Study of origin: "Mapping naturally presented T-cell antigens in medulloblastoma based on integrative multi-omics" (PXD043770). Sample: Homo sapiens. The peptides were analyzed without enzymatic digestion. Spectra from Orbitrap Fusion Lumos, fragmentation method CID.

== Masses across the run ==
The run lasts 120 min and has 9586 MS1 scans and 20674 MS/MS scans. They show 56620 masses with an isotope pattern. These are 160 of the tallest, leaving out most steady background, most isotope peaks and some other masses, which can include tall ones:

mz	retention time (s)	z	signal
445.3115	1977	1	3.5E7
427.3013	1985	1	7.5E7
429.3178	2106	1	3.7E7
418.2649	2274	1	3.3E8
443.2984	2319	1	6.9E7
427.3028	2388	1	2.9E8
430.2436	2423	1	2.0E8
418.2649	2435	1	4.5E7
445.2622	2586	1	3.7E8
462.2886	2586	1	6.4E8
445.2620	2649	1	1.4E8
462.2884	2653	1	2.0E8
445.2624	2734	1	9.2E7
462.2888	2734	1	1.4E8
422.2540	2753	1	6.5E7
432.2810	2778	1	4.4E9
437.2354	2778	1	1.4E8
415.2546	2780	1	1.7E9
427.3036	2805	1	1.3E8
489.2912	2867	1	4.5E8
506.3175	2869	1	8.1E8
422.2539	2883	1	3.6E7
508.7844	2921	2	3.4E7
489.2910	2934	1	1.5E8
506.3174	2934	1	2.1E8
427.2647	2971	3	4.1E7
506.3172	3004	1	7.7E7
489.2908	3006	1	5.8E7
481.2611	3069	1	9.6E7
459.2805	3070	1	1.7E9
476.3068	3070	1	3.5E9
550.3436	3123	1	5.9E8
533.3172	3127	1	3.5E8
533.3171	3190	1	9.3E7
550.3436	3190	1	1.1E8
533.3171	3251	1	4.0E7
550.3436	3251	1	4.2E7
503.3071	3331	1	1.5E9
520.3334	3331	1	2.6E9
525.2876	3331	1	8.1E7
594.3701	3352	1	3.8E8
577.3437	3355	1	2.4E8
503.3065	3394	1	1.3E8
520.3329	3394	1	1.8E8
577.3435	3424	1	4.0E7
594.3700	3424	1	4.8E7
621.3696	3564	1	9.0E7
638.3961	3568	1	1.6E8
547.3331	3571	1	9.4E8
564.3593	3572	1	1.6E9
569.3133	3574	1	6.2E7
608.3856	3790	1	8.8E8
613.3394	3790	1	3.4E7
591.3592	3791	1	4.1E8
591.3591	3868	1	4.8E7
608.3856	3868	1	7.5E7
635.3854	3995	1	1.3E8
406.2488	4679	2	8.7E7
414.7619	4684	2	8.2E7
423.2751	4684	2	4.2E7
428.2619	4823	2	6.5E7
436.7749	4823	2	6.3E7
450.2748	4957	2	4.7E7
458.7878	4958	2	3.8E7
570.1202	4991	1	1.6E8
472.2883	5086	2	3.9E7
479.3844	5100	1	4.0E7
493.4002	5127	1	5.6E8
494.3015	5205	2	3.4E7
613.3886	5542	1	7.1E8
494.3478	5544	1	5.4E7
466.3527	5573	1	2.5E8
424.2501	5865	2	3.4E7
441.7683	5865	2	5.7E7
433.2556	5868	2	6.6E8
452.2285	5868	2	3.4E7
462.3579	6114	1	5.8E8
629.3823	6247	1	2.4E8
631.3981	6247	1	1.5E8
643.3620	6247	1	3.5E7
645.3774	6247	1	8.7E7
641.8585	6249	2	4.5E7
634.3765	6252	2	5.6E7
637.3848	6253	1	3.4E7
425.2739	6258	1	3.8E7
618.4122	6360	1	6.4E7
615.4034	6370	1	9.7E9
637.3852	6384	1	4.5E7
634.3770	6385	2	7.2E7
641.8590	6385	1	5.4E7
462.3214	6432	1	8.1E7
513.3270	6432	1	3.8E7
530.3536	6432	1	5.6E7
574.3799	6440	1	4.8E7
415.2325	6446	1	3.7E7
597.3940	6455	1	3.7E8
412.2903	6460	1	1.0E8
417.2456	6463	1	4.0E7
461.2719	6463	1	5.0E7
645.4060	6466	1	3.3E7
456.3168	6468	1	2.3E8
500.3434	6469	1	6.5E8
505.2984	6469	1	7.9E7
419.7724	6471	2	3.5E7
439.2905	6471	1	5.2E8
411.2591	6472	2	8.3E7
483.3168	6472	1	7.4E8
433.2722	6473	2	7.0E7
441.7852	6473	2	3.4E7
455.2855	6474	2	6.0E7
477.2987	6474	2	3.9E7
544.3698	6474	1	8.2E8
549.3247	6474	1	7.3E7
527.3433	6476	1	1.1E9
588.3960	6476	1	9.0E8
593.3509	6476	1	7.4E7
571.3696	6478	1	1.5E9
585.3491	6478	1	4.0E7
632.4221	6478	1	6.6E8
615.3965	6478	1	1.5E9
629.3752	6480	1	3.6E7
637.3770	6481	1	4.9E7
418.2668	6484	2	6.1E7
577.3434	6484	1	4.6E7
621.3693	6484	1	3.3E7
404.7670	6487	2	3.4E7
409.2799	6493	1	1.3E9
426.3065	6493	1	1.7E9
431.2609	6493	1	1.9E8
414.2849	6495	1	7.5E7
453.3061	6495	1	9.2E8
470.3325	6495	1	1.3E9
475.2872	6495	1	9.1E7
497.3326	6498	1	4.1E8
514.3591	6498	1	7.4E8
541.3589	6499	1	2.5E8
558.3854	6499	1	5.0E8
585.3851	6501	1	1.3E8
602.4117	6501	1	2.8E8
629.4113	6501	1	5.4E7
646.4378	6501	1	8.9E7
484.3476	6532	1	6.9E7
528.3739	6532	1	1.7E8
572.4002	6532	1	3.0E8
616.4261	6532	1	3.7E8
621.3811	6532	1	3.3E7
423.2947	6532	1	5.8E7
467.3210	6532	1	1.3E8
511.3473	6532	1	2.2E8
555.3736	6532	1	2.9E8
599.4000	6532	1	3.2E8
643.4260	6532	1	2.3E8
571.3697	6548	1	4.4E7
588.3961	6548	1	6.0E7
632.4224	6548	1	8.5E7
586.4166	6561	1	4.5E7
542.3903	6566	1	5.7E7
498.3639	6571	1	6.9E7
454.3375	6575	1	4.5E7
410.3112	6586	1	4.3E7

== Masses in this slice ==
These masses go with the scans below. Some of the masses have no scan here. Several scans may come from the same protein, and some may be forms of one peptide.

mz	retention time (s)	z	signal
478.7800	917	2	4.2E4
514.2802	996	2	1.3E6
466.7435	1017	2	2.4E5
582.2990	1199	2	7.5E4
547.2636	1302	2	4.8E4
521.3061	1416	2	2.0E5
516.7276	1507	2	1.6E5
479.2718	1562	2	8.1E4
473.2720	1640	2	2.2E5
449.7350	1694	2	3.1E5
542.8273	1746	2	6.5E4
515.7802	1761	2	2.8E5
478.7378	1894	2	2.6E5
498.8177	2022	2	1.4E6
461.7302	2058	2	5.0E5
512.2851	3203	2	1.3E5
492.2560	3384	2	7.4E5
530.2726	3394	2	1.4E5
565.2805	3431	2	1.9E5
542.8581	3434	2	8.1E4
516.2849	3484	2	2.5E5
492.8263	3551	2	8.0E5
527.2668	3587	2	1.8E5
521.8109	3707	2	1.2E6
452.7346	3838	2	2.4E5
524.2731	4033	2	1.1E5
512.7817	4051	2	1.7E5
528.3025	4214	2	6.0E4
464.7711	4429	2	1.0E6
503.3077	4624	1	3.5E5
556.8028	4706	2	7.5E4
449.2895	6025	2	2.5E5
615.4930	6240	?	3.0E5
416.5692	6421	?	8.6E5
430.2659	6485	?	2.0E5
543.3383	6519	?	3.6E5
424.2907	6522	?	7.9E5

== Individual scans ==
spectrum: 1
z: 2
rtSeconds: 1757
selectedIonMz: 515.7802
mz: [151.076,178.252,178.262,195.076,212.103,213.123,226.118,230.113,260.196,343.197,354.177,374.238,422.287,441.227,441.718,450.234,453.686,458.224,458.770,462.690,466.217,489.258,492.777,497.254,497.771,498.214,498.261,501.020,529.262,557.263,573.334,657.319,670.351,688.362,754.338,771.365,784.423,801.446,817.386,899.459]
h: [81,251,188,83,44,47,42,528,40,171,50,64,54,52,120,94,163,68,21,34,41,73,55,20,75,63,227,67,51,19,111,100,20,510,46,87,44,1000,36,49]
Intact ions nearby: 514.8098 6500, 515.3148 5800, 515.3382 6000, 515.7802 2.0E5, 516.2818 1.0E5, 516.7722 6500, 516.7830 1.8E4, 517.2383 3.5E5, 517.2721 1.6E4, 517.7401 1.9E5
Peak identities: 260.196 = y2 +KL | 374.238 = y3 +N | 573.334 = y5 +AQ | 688.362 = y6 +D | 801.446 = y7 +I | 230.113 = b2 +TQ | 343.197 = b3 +I | 458.224 = b4 +D | 529.262 = b5 +A | 657.319 = b6 +Q | 771.365 = b7 +N | 899.459 = b8 +K | 450.234 = b8++ | 670.351 = y6-H2O | 784.423 = y7-NH3 | 212.103 = b2-H2O | 754.338 = b7-NH3 | 441.227 = b8-H2O++ | 441.718 = b8-NH3++
Call: TQIDAQNKL
Confidence: confident
Source protein: AP-3 complex subunit sigma-1 (AP3S1, Q92572)

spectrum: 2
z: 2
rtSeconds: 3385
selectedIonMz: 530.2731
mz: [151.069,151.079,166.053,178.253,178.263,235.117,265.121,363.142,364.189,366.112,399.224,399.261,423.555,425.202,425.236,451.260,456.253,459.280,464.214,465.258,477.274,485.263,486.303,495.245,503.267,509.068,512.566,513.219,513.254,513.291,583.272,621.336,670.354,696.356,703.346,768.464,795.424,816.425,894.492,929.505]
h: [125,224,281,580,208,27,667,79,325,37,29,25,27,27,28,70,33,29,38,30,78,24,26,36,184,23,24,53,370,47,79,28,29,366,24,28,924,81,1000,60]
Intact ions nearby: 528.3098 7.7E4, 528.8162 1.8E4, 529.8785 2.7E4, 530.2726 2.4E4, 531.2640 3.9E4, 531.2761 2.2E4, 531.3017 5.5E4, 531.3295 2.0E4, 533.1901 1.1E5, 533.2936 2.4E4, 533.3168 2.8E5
Peak identities: 166.053 = y1 +M(+15.99) | 265.121 = y2 +V | 364.189 = y3 +V | 477.274 = y4 +I | 583.272 = b5 | 696.356 = b6 +I | 795.424 = b7 +V | 894.492 = b8 +V
Call: IPDEQIVVM(+15.99)
Confidence: confident
Source protein: Legumain (LGMN, Q99538)

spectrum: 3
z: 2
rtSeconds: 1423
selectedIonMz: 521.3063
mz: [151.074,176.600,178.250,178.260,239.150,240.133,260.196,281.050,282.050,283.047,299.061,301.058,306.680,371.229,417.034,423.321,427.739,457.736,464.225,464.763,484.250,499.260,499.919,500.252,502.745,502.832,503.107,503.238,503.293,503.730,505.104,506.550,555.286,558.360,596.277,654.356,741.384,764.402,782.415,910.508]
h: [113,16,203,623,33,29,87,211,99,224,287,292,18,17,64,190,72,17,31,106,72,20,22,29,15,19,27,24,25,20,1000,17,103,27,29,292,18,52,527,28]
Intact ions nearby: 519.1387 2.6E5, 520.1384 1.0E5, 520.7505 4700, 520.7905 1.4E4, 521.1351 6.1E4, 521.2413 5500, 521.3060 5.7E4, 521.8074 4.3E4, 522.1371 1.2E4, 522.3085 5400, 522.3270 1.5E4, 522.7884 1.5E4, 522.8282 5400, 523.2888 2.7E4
Peak identities: 260.196 = y2 +KL | 558.360 = y5 +AVQ | 484.250 = b4 | 555.286 = b5 +A | 654.356 = b6 +V | 782.415 = b7 +Q | 910.508 = b8 +K | 371.229 = y3-NH3 | 764.402 = b7-H2O
Call: RTPEAVQKL
Confidence: confident
Source protein: Fatty acid synthase (FASN, P49327)

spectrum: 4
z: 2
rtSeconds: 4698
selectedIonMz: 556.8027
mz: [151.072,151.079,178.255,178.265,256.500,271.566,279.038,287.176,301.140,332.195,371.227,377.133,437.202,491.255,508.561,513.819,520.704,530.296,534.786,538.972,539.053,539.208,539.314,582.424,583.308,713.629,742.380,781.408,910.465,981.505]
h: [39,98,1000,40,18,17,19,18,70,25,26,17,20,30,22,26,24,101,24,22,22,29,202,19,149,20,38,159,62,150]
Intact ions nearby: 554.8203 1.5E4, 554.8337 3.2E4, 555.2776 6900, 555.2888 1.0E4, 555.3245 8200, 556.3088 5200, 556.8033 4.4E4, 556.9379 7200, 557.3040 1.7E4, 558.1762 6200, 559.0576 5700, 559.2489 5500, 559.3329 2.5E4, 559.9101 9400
Peak identities: 371.227 = y4 | 583.308 = y6 +PD | 781.408 = y8 +PT | 332.195 = b3 +AIF | 530.296 = b5 +PT | 742.380 = b7 +PD | 910.465 = b9 +PA | 981.505 = b10 +A
Call: AIFPTPDPAAL
Confidence: confident
Source protein: Histone acetyltransferase p300 (EP300, Q09472) (or a close relative)

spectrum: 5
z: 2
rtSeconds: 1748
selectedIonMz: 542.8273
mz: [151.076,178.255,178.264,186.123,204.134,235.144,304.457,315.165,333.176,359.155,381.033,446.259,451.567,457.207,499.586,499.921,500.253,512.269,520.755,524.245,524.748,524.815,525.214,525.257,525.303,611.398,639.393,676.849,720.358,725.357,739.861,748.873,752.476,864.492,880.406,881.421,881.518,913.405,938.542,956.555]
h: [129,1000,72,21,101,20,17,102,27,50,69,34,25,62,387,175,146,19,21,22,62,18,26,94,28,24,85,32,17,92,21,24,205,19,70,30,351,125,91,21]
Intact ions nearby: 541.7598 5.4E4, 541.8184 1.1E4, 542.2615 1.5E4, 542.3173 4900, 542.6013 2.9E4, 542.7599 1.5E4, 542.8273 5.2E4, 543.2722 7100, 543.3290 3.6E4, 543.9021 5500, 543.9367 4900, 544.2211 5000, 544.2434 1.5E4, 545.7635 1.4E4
Peak identities: 204.134 = y2 +GK | 333.176 = y3 +E | 446.259 = y4 +I | 639.393 = b5 | 752.476 = b6 +I | 881.518 = b7 +E | 938.542 = b8 +G | 186.123 = y2-H2O | 315.165 = y3-H2O | 864.492 = b7-NH3 | 611.398 = a5
Call: RIQQIIEGK
Confidence: confident
Source protein: Dynamin-like GTPase OPA1, mitochondrial (OPA1, O60313)

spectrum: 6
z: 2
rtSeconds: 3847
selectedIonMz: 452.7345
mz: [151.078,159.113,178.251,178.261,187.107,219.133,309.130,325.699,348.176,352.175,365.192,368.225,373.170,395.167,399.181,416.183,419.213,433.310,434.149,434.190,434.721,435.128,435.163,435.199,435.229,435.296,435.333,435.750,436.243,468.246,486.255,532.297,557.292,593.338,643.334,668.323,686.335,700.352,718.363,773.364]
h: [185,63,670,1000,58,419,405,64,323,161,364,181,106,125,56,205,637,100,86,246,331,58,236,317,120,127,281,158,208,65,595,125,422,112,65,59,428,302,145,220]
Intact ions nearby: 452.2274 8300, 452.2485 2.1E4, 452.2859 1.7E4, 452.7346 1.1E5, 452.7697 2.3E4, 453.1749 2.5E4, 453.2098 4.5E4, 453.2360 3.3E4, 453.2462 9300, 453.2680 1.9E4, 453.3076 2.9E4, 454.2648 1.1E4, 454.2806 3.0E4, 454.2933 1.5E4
Peak identities: 219.133 = y2 +SI | 348.176 = y3 +E | 419.213 = y4 +A | 532.297 = y5 +L | 718.363 = y7 +AD | 187.107 = b2 +SV | 373.170 = b4 +AD | 486.255 = b5 +L | 557.292 = b6 +A | 686.335 = b7 +E | 773.364 = b8 +S | 700.352 = y7-H2O | 468.246 = b5-H2O | 668.323 = b7-H2O | 159.113 = a2
Call: SVADLAESI
Confidence: confident
Source protein: L-lactate dehydrogenase A chain (LDHA, P00338)

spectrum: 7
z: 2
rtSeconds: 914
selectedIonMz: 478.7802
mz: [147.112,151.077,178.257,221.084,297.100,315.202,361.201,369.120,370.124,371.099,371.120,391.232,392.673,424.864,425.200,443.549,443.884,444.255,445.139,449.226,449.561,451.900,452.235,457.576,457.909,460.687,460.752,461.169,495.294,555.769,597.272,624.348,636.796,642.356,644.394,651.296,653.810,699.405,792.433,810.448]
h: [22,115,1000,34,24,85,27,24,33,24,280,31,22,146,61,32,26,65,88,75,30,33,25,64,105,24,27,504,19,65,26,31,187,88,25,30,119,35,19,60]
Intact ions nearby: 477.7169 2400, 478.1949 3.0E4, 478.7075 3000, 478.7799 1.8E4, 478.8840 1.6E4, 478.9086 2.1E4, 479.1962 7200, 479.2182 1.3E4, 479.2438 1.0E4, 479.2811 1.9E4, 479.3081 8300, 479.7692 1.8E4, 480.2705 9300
Peak identities: 147.112 = y1 +K | 315.202 = y3 +PA | 444.255 = b4 | 642.356 = b6 +PT | 810.448 = b8 +PA | 495.294 = y5-H2O | 624.348 = b6-H2O | 361.201 = b7-H2O++ | 792.433 = b8-H2O
Call: RSTVPTPAK
Confidence: likely
Source protein: Neuroepithelial cell-transforming gene 1 protein (NET1, Q7Z628), if the peptide is right

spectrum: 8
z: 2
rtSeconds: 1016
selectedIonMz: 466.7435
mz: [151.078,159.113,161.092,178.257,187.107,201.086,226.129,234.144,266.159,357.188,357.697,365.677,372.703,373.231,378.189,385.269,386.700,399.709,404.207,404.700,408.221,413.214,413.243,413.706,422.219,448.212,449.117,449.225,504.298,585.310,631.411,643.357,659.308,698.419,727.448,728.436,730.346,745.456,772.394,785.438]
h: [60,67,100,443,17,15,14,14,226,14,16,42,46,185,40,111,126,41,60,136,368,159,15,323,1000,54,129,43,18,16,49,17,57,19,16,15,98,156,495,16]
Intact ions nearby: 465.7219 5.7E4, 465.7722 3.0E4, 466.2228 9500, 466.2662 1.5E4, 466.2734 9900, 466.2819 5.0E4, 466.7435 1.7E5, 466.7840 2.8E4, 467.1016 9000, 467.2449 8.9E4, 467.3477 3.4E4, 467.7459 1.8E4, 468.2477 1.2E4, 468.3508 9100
Peak identities: 161.092 = y2 +AA | 201.086 = b2 +AE | 357.188 = b3 +R | 659.308 = b6 +STN | 772.394 = b7 +I | 386.700 = b7++ | 422.219 = b8++ +A | 357.697 = y7-H2O++ | 378.189 = b7-NH3++ | 413.214 = b8-H2O++ | 413.706 = b8-NH3++
Call: AERSTNIAA
Confidence: confident
Source protein: 5'-deoxynucleotidase HDDC2 (HDDC2, Q7Z4H3)

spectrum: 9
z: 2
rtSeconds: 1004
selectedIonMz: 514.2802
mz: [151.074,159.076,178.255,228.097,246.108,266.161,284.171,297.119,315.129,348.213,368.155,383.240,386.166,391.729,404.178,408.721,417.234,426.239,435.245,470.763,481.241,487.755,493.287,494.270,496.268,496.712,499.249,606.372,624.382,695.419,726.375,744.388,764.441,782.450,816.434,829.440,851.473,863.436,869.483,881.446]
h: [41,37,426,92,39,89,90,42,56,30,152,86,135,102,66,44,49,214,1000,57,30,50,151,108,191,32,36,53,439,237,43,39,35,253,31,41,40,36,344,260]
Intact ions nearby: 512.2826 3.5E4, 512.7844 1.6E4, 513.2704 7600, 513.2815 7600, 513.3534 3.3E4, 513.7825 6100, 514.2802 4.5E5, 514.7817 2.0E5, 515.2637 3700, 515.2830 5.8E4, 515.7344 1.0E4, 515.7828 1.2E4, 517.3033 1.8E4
Peak identities: 284.171 = y2 +HK | 782.450 = y6 | 391.729 = y6++ | 869.483 = y7 +S | 435.245 = y7++ | 159.076 = b2 +AS | 246.108 = b3 +S | 744.388 = b7 | 881.446 = b8 +H | 266.161 = y2-H2O | 764.441 = y6-H2O | 851.473 = y7-H2O | 426.239 = y7-H2O++ | 228.097 = b3-H2O | 726.375 = b7-H2O | 863.436 = b8-H2O
Call: ASSLQKEHK
Confidence: possible
Next best: ASSLQKHEK, unlikely

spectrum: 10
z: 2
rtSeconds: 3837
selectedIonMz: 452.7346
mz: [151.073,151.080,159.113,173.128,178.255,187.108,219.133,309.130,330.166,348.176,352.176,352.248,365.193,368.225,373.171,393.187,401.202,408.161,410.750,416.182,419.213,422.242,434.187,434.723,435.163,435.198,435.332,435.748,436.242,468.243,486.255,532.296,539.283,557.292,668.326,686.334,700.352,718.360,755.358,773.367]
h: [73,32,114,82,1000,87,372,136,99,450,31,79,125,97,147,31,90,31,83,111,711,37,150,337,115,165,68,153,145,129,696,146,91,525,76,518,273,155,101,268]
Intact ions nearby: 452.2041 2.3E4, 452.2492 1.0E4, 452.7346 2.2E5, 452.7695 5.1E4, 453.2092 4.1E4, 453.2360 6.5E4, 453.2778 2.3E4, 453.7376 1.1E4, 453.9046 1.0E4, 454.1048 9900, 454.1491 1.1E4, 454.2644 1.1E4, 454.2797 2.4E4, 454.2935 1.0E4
The same precursor as scan 6 and at about the same time. Recurring here: that scan's b6, b7, b8, y2, y3, y4, y5 and y7.
Peak identities: 219.133 = y2 +SI | 348.176 = y3 +E | 419.213 = y4 +A | 532.296 = y5 +L | 718.360 = y7 +AD | 187.108 = b2 +SV | 373.171 = b4 +AD | 486.255 = b5 +L | 557.292 = b6 +A | 686.334 = b7 +E | 773.367 = b8 +S | 330.166 = y3-H2O | 401.202 = y4-H2O | 700.352 = y7-H2O | 468.243 = b5-H2O | 539.283 = b6-H2O | 668.326 = b7-H2O | 755.358 = b8-H2O | 159.113 = a2
Call: SVADLAESI
Confidence: confident
Source protein: L-lactate dehydrogenase A chain (LDHA, P00338)

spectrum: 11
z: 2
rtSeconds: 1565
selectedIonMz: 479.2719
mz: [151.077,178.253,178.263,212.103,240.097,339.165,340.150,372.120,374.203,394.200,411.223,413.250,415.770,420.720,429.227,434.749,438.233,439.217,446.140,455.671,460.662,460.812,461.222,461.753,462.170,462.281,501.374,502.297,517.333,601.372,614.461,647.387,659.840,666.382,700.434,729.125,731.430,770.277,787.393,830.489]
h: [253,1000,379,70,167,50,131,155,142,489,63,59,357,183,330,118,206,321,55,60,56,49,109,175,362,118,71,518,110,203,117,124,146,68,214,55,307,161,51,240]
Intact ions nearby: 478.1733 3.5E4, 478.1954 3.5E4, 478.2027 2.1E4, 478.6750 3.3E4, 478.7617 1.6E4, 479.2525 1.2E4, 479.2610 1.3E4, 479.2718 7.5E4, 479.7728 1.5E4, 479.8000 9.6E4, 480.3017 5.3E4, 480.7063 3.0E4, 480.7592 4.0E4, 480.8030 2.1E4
Peak identities: 374.203 = y4 | 502.297 = y5 +K | 601.372 = y6 +V | 700.434 = y7 +V | 434.749 = b8++ | 240.097 = b2-H2O | 339.165 = b3-H2O | 340.150 = b3-NH3 | 438.233 = b4-H2O | 439.217 = b4-NH3 | 666.382 = b6-NH3 | 413.250 = internal-KVGQ
Call: QEVVKVGQA
Confidence: confident
Source protein: Cell division cycle 5-like protein (CDC5L, Q99459)

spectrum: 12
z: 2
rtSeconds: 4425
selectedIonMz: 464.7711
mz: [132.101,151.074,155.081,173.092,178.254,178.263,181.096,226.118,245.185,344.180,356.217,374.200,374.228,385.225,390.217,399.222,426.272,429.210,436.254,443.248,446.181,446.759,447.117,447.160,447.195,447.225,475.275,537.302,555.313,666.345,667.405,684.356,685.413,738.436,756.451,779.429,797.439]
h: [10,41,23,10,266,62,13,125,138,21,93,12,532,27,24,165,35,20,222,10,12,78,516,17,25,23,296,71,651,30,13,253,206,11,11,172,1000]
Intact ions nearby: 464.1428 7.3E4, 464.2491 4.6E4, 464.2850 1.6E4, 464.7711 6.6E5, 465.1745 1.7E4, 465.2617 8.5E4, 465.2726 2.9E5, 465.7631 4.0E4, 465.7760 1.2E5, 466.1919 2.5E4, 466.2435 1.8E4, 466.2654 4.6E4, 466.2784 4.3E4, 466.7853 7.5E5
Peak identities: 132.101 = y1 +L | 245.185 = y2 +L | 374.228 = y3 +E | 475.275 = y4 +T | 685.413 = y6 +PL | 756.451 = y7 +A | 173.092 = b2 +AT | 555.313 = b6 | 684.356 = b7 +E | 797.439 = b8 +L | 356.217 = y3-H2O | 667.405 = y6-H2O | 738.436 = y7-H2O | 155.081 = b2-H2O | 226.118 = b3-H2O | 436.254 = b5-H2O | 537.302 = b6-H2O | 666.345 = b7-H2O | 779.429 = b8-H2O | 344.180 = internal-LTE
Call: ATAPLTELL
Confidence: confident
Source protein: Catenin beta-1 (CTNNB1, P35222)

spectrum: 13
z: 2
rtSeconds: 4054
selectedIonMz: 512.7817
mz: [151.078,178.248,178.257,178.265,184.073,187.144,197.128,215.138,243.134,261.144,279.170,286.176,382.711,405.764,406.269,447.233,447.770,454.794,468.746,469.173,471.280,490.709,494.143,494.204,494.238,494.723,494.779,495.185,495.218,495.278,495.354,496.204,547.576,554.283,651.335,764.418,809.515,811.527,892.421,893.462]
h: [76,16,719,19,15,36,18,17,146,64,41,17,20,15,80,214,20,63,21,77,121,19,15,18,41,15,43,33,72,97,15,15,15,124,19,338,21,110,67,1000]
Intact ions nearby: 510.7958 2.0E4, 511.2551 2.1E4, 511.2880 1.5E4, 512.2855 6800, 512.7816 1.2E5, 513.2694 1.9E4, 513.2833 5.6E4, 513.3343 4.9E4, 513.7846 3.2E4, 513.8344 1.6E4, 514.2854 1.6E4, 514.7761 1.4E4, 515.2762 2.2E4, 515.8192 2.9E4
Peak identities: 261.144 = y2 +EL | 471.280 = y4 +PL | 197.128 = b2 +VP | 554.283 = b5 +VEE | 651.335 = b6 +P | 764.418 = b7 +L | 893.462 = b8 +E | 243.134 = y2-H2O
Call: VPVEEPLEL
Confidence: confident
Source protein: Homeobox protein SIX5 (SIX5, Q8N196)

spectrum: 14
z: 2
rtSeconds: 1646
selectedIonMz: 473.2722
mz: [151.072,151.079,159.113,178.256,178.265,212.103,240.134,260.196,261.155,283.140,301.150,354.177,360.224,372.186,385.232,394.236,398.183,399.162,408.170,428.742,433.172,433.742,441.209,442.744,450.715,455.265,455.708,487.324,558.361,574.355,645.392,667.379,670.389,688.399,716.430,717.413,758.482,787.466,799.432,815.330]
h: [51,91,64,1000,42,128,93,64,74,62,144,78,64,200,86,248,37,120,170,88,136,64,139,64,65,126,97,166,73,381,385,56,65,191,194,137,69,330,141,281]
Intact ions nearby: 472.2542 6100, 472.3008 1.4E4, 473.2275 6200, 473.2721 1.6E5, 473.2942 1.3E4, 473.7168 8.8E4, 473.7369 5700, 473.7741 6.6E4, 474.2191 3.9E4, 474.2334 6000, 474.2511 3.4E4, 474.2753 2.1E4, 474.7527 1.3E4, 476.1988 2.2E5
Peak identities: 260.196 = y2 +LK | 487.324 = y5 +GGL | 574.355 = y6 +S | 645.392 = y7 +A | 716.430 = y8 +A | 787.466 = y9 +A | 394.236 = y9++ | 301.150 = b4 | 372.186 = b5 +A | 799.432 = b10 | 385.232 = y9-H2O++ | 212.103 = b3-H2O | 283.140 = b4-H2O | 354.177 = b5-H2O | 441.209 = b6-H2O
Call: ASAAASGGLLK
Confidence: confident
Source protein: Deubiquitinating protein VCPIP1 (VCPIP1, Q96JH7)

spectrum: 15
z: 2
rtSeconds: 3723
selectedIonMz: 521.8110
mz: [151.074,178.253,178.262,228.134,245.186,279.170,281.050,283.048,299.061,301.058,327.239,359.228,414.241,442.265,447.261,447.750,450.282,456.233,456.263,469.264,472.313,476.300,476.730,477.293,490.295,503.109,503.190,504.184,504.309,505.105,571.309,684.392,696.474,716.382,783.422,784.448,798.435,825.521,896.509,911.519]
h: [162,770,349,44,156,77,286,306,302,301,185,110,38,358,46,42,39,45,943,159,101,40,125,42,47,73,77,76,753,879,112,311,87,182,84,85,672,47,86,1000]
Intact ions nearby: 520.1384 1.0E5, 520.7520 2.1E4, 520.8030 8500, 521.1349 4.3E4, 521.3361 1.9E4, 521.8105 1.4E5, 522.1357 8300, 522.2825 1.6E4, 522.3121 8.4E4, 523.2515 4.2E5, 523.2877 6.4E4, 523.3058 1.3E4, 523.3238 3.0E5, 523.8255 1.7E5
Peak identities: 245.186 = y2 +LL | 359.228 = y3 +N | 472.313 = y4 +L | 716.382 = y6 +DE | 327.239 = b3 +KVV | 442.265 = b4 +D | 571.309 = b5 +E | 684.392 = b6 +L | 798.435 = b7 +N | 911.519 = b8 +L | 456.263 = b8++ | 896.509 = y8-H2O | 447.261 = b8-H2O++ | 447.750 = b8-NH3++ | 228.134 = internal-LN
Call: KVVDELNLL
Confidence: confident
Source protein: DCC-interacting protein 13-beta (APPL2, Q8NEU8)

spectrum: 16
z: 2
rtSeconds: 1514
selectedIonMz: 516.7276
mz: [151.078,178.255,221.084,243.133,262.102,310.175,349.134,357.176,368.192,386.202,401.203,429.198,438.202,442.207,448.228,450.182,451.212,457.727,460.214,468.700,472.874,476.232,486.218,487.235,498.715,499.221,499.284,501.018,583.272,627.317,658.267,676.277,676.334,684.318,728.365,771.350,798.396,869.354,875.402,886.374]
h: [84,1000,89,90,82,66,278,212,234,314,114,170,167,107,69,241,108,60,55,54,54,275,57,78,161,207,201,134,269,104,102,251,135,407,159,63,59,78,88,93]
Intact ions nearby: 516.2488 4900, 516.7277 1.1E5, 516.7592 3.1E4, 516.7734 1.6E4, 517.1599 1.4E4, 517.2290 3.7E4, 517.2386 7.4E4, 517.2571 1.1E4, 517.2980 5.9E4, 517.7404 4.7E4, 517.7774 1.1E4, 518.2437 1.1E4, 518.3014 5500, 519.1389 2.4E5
Peak identities: 262.102 = y2 +DQ | 349.134 = y3 +S | 450.182 = y4 +T | 676.277 = y6 +PE | 243.133 = b2 +IE | 357.176 = b3 +N | 583.272 = b5 +PE | 684.318 = b6 +T | 771.350 = b7 +S | 886.374 = b8 +D | 658.267 = y6-H2O | 869.354 = b8-NH3
Call: IENPETSDQ
Confidence: confident
Source protein: Glycophorin-A (GYPA, P02724)

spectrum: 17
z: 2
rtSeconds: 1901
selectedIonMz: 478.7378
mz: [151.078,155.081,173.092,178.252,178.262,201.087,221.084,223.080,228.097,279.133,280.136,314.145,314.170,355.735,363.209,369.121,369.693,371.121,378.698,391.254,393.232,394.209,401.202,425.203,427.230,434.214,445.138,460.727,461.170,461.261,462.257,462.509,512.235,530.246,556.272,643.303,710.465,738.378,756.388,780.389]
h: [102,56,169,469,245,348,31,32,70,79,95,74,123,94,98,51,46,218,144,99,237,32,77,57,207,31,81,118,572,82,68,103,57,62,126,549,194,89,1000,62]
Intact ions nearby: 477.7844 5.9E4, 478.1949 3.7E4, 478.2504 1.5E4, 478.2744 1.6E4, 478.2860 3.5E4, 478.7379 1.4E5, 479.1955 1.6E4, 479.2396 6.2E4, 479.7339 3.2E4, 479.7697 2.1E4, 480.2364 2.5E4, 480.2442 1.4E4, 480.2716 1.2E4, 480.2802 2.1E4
Peak identities: 314.145 = y3 +HSA | 427.230 = y4 +L | 556.272 = y5 +E | 643.303 = y6 +S | 756.388 = y7 +L | 378.698 = y7++ | 201.087 = b2 +AE | 314.170 = b3 +L | 401.202 = b4 +S | 530.246 = b5 +E | 780.389 = b7 +LH | 434.214 = b8++ +S | 738.378 = y7-H2O | 369.693 = y7-H2O++ | 512.235 = b5-H2O | 173.092 = a2
Call: AELSELHSA
Confidence: confident
Source protein: Colorectal mutant cancer protein (MCC, P23508)

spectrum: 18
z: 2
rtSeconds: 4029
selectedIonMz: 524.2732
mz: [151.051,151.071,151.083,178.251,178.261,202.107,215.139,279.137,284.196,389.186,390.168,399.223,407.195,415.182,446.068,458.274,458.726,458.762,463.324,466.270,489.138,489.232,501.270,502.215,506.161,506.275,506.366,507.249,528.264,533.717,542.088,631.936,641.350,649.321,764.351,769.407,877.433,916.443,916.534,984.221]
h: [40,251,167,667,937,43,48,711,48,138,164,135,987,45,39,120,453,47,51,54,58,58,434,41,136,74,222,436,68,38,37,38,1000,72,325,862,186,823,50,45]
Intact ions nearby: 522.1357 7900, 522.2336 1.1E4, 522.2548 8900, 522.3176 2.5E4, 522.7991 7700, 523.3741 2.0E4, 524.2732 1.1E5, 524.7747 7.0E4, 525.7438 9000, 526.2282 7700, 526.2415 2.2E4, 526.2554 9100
Peak identities: 279.137 = y2 +M(+15.99)I | 407.195 = y3 +Q | 649.321 = y5 +EI | 764.351 = y6 +D | 877.433 = y7 +I | 284.196 = b3 +AVI | 399.223 = b4 +D | 528.264 = b5 +E | 641.350 = b6 +I | 769.407 = b7 +Q | 916.443 = b8 +M(+15.99) | 215.139 = y2-CH4SO | 389.186 = y3-H2O | 390.168 = y3-NH3
Call: AVIDEIQM(+15.99)I
Confidence: confident
Source protein: ATP-dependent RNA helicase SUPV3L1, mitochondrial (SUPV3L1, Q8IYB8)

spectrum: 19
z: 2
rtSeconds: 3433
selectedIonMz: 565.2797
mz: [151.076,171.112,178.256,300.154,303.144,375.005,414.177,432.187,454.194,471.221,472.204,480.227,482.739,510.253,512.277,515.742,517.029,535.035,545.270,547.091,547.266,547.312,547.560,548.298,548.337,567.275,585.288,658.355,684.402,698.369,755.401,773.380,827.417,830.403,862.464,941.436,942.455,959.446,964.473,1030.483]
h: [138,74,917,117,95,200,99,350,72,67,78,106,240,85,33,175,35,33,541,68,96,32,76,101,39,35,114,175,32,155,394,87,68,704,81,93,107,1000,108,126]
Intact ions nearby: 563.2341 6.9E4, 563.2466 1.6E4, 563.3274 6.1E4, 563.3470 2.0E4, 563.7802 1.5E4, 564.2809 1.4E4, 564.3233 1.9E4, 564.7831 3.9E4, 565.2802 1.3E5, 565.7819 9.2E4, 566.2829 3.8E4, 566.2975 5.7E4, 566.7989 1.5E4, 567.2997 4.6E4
Peak identities: 303.144 = y2 +HF | 432.187 = y3 +E | 545.270 = y4 +I | 658.355 = y5 +L | 773.380 = y6 +D | 830.403 = y7 +G | 959.446 = y8 +E | 480.227 = y8++ | 1030.483 = y9 +A | 515.742 = y9++ | 171.112 = b2 +VA | 300.154 = b3 +E | 472.204 = b5 +GD | 585.288 = b6 +L | 698.369 = b7 +I | 827.417 = b8 +E | 964.473 = b9 +H | 482.739 = b9++ | 414.177 = y3-H2O | 941.436 = y8-H2O | 471.221 = y8-H2O++ | 454.194 = b5-H2O | 567.275 = b6-H2O
Call: VAEGDLIEHF
Confidence: confident
Source protein: Heterogeneous nuclear ribonucleoprotein A0 (HNRNPA0, Q13151)

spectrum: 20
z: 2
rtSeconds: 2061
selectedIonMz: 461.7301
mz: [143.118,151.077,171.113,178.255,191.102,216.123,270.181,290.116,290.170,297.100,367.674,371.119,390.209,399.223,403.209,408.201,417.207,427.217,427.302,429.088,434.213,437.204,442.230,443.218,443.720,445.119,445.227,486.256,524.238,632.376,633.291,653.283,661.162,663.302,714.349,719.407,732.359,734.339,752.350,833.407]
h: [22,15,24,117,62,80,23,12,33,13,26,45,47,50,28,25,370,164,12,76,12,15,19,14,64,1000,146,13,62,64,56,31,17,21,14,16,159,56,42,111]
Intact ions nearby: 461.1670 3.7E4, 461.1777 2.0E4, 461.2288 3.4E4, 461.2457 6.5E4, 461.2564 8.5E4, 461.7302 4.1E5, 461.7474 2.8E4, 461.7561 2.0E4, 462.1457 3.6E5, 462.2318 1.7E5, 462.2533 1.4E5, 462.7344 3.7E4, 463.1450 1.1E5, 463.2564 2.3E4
Peak identities: 191.102 = y2 +TA | 290.170 = y3 +V | 437.204 = y4 +M(+15.99) | 524.238 = y5 +S | 653.283 = y6 +E | 752.350 = y7 +V | 171.113 = b2 +AV | 270.181 = b3 +V | 399.223 = b4 +E | 486.256 = b5 +S | 633.291 = b6 +M(+15.99) | 732.359 = b7 +V | 833.407 = b8 +T | 734.339 = y7-H2O | 714.349 = b7-H2O | 143.118 = a2
Call: AVVESM(+15.99)VTA
Confidence: confident
Source protein: Chromodomain-helicase-DNA-binding protein 4 (CHD4, Q14839)

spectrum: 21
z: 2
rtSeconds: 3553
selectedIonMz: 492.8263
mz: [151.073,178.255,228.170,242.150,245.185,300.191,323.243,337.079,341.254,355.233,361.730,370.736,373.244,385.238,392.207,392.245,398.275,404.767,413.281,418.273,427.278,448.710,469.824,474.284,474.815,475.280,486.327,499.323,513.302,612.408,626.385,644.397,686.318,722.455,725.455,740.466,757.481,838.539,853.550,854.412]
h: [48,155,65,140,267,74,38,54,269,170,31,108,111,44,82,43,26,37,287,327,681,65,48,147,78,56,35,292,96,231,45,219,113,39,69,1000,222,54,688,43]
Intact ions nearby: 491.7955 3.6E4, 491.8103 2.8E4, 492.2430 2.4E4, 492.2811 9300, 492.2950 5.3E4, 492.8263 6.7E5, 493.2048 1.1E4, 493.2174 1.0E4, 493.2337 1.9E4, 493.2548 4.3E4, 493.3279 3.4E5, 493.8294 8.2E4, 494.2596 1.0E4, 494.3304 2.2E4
Peak identities: 245.185 = y2 +IL | 373.244 = y3 +Q | 486.327 = y4 +I | 644.397 = y6 +GT | 757.481 = y7 +I | 228.170 = b2 +KV | 341.254 = b3 +I | 398.275 = b4 +G | 499.323 = b5 +T | 612.408 = b6 +I | 740.466 = b7 +Q | 370.736 = b7++ | 853.550 = b8 +I | 427.278 = b8++ | 355.233 = y3-H2O | 626.385 = y6-H2O | 838.539 = y8-H2O | 323.243 = b3-H2O | 722.455 = b7-H2O | 361.730 = b7-H2O++ | 418.273 = b8-H2O++ | 242.150 = internal-IQ
Call: KVIGTIQIL
Confidence: confident
Source protein: Membrane-spanning 4-domains subfamily A member 6A (MS4A6A, Q9H2W1)

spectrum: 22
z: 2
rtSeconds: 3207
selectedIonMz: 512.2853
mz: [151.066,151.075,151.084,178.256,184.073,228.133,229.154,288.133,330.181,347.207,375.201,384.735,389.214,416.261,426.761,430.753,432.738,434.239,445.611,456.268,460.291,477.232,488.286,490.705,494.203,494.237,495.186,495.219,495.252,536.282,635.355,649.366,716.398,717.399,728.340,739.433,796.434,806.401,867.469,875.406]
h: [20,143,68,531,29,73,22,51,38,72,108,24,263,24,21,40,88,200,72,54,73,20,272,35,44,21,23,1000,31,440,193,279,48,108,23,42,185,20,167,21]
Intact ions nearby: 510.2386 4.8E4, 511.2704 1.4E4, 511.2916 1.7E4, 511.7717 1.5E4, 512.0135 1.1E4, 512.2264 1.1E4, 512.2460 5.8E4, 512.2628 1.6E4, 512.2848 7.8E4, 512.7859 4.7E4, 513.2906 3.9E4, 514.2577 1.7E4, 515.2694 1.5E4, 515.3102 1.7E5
Peak identities: 389.214 = y3 +NQK | 536.282 = y4 +F | 649.366 = y5 +I | 796.434 = y6 +F | 867.469 = y7 +A | 434.239 = y7++ | 228.133 = b3 +GVA | 375.201 = b4 +F | 488.286 = b5 +I | 635.355 = b6 +F | 347.207 = a4 | 460.291 = a5
Call: GVAFIFNQK
Confidence: confident
Source protein: [F-actin]-monooxygenase MICAL2 (MICAL2, O94851) (or a close relative)

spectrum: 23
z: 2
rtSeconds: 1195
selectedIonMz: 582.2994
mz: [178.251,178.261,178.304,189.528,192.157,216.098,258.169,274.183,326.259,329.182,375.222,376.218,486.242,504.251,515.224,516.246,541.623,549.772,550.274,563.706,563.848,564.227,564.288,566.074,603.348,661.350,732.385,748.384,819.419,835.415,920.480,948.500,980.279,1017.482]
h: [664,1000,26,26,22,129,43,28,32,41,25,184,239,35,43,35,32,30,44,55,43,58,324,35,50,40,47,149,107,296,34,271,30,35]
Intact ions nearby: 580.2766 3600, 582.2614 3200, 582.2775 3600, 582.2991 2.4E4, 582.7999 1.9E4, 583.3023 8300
Peak identities: 375.222 = y3 +VEK | 661.350 = y6 +GTQ | 748.384 = y7 +S | 835.415 = y8 +S | 948.500 = y9 +I | 216.098 = b2 +SQ | 329.182 = b3 +I | 1017.482 = b10
Call: SQISSGTQVEK
Confidence: confident
Source protein: Centrosomal P4.1-associated protein (CPAP, Q9HC77)

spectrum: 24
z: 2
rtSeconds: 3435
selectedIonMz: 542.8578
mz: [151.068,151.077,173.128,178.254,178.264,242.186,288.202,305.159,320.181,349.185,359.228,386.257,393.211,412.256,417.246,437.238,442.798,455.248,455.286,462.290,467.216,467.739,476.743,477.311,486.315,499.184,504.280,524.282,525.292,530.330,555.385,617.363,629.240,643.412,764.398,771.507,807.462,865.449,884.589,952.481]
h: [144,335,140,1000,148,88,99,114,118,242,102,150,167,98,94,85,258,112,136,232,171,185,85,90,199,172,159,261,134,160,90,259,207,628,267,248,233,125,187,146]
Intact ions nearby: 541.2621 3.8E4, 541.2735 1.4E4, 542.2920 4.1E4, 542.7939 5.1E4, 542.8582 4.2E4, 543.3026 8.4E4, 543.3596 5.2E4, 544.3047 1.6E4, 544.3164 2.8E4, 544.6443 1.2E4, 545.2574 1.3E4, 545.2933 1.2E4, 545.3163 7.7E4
Peak identities: 288.202 = y2 +RL | 417.246 = y3 +E | 530.330 = y4 +I | 643.412 = y5 +L | 771.507 = y6 +K | 386.257 = y6++ | 884.589 = y7 +I | 442.798 = y7++ | 555.385 = b5 | 477.311 = b8++ +IER | 173.128 = a2
Call: TVIKLIERL
Confidence: confident
Source protein: Son of sevenless homolog 1 (SOS1, Q07889)
Likely also present: KVFELM(+15.99)TSL (2+, m/z 542.29): 320.181 = y3 | 467.216 = y4 | 504.280 = b4 | 617.363 = b5 | 764.398 = b6 | 865.449 = b7 | 952.481 = b8

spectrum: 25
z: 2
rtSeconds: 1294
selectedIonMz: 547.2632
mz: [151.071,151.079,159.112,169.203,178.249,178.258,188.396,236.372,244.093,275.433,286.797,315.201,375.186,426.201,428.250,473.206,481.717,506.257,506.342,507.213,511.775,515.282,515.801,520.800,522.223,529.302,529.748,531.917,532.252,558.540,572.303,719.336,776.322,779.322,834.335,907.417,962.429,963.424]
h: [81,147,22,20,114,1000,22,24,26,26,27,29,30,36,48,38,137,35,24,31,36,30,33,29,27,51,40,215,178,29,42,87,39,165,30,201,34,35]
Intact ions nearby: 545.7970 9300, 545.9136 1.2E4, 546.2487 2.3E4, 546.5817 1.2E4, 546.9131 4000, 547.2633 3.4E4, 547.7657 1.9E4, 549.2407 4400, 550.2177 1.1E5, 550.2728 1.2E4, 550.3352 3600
Peak identities: 375.186 = y3 +DQI | 522.223 = y4 +M(+15.99) | 779.322 = y6 +EQ | 907.417 = y7 +K | 315.201 = b3 +SVK | 572.303 = b5 +EQ | 719.336 = b6 +M(+15.99) | 962.429 = b8 +DQ | 481.717 = b8++ | 473.206 = b8-NH3++ | 159.112 = a2 | 963.424 = b8 13C
Call: SVKEQM(+15.99)DQI
Confidence: confident
Source protein: Exocyst complex component 1 (EXOC1, Q9NV70)

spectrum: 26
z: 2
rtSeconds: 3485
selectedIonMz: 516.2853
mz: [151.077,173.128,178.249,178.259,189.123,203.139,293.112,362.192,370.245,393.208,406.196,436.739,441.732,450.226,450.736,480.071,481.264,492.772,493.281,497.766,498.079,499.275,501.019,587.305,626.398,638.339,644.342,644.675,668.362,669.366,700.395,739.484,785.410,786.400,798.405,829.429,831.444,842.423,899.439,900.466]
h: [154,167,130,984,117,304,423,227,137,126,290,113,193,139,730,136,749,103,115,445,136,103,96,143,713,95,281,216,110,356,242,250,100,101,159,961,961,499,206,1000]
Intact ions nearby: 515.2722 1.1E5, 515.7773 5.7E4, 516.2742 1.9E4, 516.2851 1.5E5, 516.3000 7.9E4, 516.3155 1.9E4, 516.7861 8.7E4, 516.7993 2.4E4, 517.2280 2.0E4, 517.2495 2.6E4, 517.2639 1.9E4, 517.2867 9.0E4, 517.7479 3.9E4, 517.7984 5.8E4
Peak identities: 203.139 = y2 +AL | 831.444 = y7 | 587.305 = b5 | 829.429 = b7 +LE | 900.466 = b8 +A | 450.736 = b8++ | 441.732 = b8-H2O++ | 173.128 = a2
Call: SIKEELEAL
Confidence: confident
Source protein: Dihydropyrimidinase-related protein 4 (DPYSL4, O14531)

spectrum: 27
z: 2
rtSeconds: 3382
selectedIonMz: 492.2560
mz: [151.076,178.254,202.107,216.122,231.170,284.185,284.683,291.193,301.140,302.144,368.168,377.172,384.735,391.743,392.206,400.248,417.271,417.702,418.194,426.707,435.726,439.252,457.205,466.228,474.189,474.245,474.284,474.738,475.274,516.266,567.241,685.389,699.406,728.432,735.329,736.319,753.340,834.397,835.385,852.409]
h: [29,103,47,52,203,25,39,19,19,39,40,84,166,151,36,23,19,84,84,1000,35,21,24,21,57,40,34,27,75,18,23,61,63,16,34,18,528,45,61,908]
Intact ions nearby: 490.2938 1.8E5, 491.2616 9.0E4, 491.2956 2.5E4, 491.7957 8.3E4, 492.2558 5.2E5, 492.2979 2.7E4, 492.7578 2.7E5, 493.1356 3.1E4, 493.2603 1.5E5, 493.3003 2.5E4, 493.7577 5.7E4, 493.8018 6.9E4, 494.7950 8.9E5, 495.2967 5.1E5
Peak identities: 231.170 = y2 +VL | 417.271 = y4 +SV | 567.241 = b5 | 753.340 = b7 +SV | 852.409 = b8 +V | 735.329 = b7-H2O | 736.319 = b7-NH3 | 834.397 = b8-H2O | 835.385 = b8-NH3
Call: QPDPESVVL
Confidence: probable
Source protein: SEC23-interacting protein (SEC23IP, Q9Y6Y8)

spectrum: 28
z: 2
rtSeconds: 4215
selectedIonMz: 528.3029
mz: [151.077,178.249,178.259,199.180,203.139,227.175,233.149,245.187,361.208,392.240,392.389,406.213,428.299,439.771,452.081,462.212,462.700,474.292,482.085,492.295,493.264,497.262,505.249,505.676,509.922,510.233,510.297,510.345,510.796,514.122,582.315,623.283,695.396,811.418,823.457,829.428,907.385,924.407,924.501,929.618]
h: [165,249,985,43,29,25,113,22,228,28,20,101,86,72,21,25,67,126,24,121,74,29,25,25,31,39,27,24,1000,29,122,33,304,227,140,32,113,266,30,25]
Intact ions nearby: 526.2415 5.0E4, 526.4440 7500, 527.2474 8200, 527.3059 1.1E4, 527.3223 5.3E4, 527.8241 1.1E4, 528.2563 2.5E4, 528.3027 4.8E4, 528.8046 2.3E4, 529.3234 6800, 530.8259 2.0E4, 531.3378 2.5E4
Peak identities: 233.149 = y2 +TL | 361.208 = y3 +Q | 474.292 = y4 +L | 829.428 = y7 +PEE | 227.175 = b2 +IL | 582.315 = b5 +PEE | 695.396 = b6 +L | 823.457 = b7 +Q | 924.501 = b8 +T | 811.418 = y7-H2O | 199.180 = a2
Call: ILPEELQTL
Confidence: confident
Source protein: Zinc finger protein with KRAB and SCAN domains 8 (ZKSCAN8, Q15776)

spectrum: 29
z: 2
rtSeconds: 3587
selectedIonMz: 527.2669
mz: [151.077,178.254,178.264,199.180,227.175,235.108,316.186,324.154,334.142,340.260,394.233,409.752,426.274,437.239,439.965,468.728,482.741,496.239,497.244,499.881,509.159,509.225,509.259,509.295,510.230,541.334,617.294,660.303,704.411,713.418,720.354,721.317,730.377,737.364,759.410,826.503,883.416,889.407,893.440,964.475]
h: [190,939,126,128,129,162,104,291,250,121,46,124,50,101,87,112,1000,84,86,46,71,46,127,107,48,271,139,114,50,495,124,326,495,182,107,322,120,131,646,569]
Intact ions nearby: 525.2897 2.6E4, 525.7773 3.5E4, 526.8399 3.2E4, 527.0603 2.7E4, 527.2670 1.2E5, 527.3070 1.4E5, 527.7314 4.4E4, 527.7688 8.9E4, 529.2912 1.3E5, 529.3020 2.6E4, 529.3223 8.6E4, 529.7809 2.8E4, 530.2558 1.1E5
Peak identities: 324.154 = y3 +YAA | 437.239 = y4 +L | 720.354 = y7 +GPE | 883.416 = y8 +Y | 617.294 = b6 | 730.377 = b7 +L | 893.440 = b8 +Y | 964.475 = b9 +A
Call: AVYGPELYAA
Confidence: confident
Source protein: RNA binding protein fox-1 homolog 2 (RBFOX2, O43251)

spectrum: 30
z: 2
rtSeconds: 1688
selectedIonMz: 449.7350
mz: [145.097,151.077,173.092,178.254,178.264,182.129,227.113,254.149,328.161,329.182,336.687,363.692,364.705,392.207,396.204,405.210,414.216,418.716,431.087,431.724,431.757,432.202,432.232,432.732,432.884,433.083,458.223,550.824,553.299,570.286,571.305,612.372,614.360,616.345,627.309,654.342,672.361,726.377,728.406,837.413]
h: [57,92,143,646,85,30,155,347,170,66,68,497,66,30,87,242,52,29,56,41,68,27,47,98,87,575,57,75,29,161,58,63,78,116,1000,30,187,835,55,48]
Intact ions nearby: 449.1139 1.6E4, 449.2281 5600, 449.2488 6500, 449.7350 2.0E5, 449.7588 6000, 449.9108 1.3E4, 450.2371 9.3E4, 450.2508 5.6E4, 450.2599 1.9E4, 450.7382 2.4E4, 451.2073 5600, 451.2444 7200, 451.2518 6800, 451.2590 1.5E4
Peak identities: 227.113 = y2 +HA | 328.161 = y3 +T | 570.286 = y5 +EI | 627.309 = y6 +G | 726.377 = y7 +V | 363.692 = y7++ | 414.216 = y8++ +T | 173.092 = b2 +AT | 329.182 = b4 +VG | 458.223 = b5 +E | 571.305 = b6 +I | 672.361 = b7 +T | 405.210 = b8++ +H | 254.149 = b3-H2O | 553.299 = b6-H2O | 654.342 = b7-H2O | 396.204 = b8-H2O++ | 145.097 = a2
Call: ATVGEITHA
Confidence: confident
Source protein: Metaxin-2 (MTX2, O75431)

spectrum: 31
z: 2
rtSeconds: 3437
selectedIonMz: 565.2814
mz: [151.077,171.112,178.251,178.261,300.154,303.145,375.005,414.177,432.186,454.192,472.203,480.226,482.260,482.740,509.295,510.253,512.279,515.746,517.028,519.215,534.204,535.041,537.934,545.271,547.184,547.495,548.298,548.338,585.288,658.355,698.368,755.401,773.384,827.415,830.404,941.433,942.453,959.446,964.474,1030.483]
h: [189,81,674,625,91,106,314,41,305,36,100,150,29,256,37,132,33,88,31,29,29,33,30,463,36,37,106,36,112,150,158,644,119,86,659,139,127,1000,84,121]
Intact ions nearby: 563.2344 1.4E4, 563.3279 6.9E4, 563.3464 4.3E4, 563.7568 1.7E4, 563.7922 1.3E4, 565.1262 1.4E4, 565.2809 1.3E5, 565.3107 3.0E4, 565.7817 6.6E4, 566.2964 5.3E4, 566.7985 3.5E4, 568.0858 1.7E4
Same precursor as scan 19 and at about the same time. The peaks in common include that scan's y4, y5, y6, y7, y8, y8++, y9 and y9++.
Peak identities: 303.145 = y2 +HF | 432.186 = y3 +E | 545.271 = y4 +I | 658.355 = y5 +L | 773.384 = y6 +D | 830.404 = y7 +G | 959.446 = y8 +E | 480.226 = y8++ | 1030.483 = y9 +A | 515.746 = y9++ | 171.112 = b2 +VA | 300.154 = b3 +E | 472.203 = b5 +GD | 585.288 = b6 +L | 698.368 = b7 +I | 827.415 = b8 +E | 964.474 = b9 +H | 482.740 = b9++ | 414.177 = y3-H2O | 941.433 = y8-H2O | 454.192 = b5-H2O
Call: VAEGDLIEHF
Confidence: confident
Source protein: Heterogeneous nuclear ribonucleoprotein A0 (HNRNPA0, Q13151)

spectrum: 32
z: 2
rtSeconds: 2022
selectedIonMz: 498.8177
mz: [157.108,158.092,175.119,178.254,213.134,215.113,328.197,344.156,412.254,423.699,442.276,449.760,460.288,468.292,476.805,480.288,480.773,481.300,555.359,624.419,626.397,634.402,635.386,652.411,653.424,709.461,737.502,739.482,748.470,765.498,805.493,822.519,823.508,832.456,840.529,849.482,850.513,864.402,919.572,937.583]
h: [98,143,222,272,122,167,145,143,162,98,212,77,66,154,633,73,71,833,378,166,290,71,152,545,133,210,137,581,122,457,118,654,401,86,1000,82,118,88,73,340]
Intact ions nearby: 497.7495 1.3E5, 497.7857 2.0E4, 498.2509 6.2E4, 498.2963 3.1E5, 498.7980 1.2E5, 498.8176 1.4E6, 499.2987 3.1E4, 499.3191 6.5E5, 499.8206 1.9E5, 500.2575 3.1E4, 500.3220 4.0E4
Peak identities: 175.119 = y1 +R | 555.359 = y5 | 626.397 = y6 +A | 739.482 = y7 +I | 840.529 = y8 +T | 442.276 = b4 | 652.411 = b6 +PI | 765.498 = b7 +I | 822.519 = b8 +G | 157.108 = y1-H2O | 158.092 = y1-NH3 | 215.113 = y2-NH3 | 328.197 = y3-NH3 | 823.508 = y8-NH3 | 412.254 = y8-NH3++ | 634.402 = b6-H2O | 635.386 = b6-NH3 | 748.470 = b7-NH3 | 805.493 = b8-NH3 | 624.419 = a6 | 737.502 = a7
Call: RTIAPIIGR
Confidence: confident
Source protein: Cell division cycle 5-like protein (CDC5L, Q99459)

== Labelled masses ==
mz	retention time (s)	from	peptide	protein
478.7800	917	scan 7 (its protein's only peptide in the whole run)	RSTVPTPAK (uncertain)	NET1, if the peptide is right (rests on one peptide)
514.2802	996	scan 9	ASSLQKEHK (uncertain)	-
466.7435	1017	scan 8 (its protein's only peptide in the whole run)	AERSTNIAA	HDDC2 (rests on one peptide)
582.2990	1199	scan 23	SQISSGTQVEK	CPAP
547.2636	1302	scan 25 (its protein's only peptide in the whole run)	SVKEQM(+15.99)DQI	EXOC1 (rests on one peptide)
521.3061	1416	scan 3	RTPEAVQKL	FASN
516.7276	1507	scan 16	IENPETSDQ	GYPA
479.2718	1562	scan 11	QEVVKVGQA	CDC5L
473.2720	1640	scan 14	ASAAASGGLLK	VCPIP1
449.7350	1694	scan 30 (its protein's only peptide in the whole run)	ATVGEITHA	MTX2 (rests on one peptide)
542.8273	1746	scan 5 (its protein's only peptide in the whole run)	RIQQIIEGK	OPA1 (rests on one peptide)
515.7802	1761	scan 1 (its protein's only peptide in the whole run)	TQIDAQNKL	AP3S1 (rests on one peptide)
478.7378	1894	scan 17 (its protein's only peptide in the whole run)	AELSELHSA	MCC (rests on one peptide)
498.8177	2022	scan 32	RTIAPIIGR	CDC5L
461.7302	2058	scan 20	AVVESM(+15.99)VTA	CHD4
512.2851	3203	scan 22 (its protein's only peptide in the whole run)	GVAFIFNQK	MICAL2 (or a close relative) (rests on one peptide)
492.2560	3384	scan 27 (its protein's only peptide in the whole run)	QPDPESVVL	SEC23IP (rests on one peptide)
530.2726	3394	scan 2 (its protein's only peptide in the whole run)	IPDEQIVVM(+15.99)	LGMN (rests on one peptide)
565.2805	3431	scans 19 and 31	VAEGDLIEHF	HNRNPA0
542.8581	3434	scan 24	TVIKLIERL	SOS1
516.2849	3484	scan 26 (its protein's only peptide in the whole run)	SIKEELEAL	DPYSL4 (rests on one peptide)
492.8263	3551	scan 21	KVIGTIQIL	MS4A6A
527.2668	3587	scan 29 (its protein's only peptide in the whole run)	AVYGPELYAA	RBFOX2 (rests on one peptide)
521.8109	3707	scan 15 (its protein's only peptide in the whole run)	KVVDELNLL	APPL2 (rests on one peptide)
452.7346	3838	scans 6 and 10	SVADLAESI	LDHA
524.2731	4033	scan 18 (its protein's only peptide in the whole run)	AVIDEIQM(+15.99)I	SUPV3L1 (rests on one peptide)
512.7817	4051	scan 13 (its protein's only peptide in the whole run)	VPVEEPLEL	SIX5 (rests on one peptide)
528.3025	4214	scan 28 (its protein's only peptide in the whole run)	ILPEELQTL	ZKSCAN8 (rests on one peptide)
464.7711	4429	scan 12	ATAPLTELL	CTNNB1
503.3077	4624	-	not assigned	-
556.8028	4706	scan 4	AIFPTPDPAAL	EP300 (or a close relative)
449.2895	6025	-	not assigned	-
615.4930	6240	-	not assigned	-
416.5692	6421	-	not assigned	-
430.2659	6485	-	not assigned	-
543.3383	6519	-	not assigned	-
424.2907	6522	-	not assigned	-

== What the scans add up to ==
- Scans 11 and 32: 2 peptides of Cell division cycle 5-like protein (CDC5L, Q99459). These scans cover residues 83-91 and 308-316 of its 802 residues.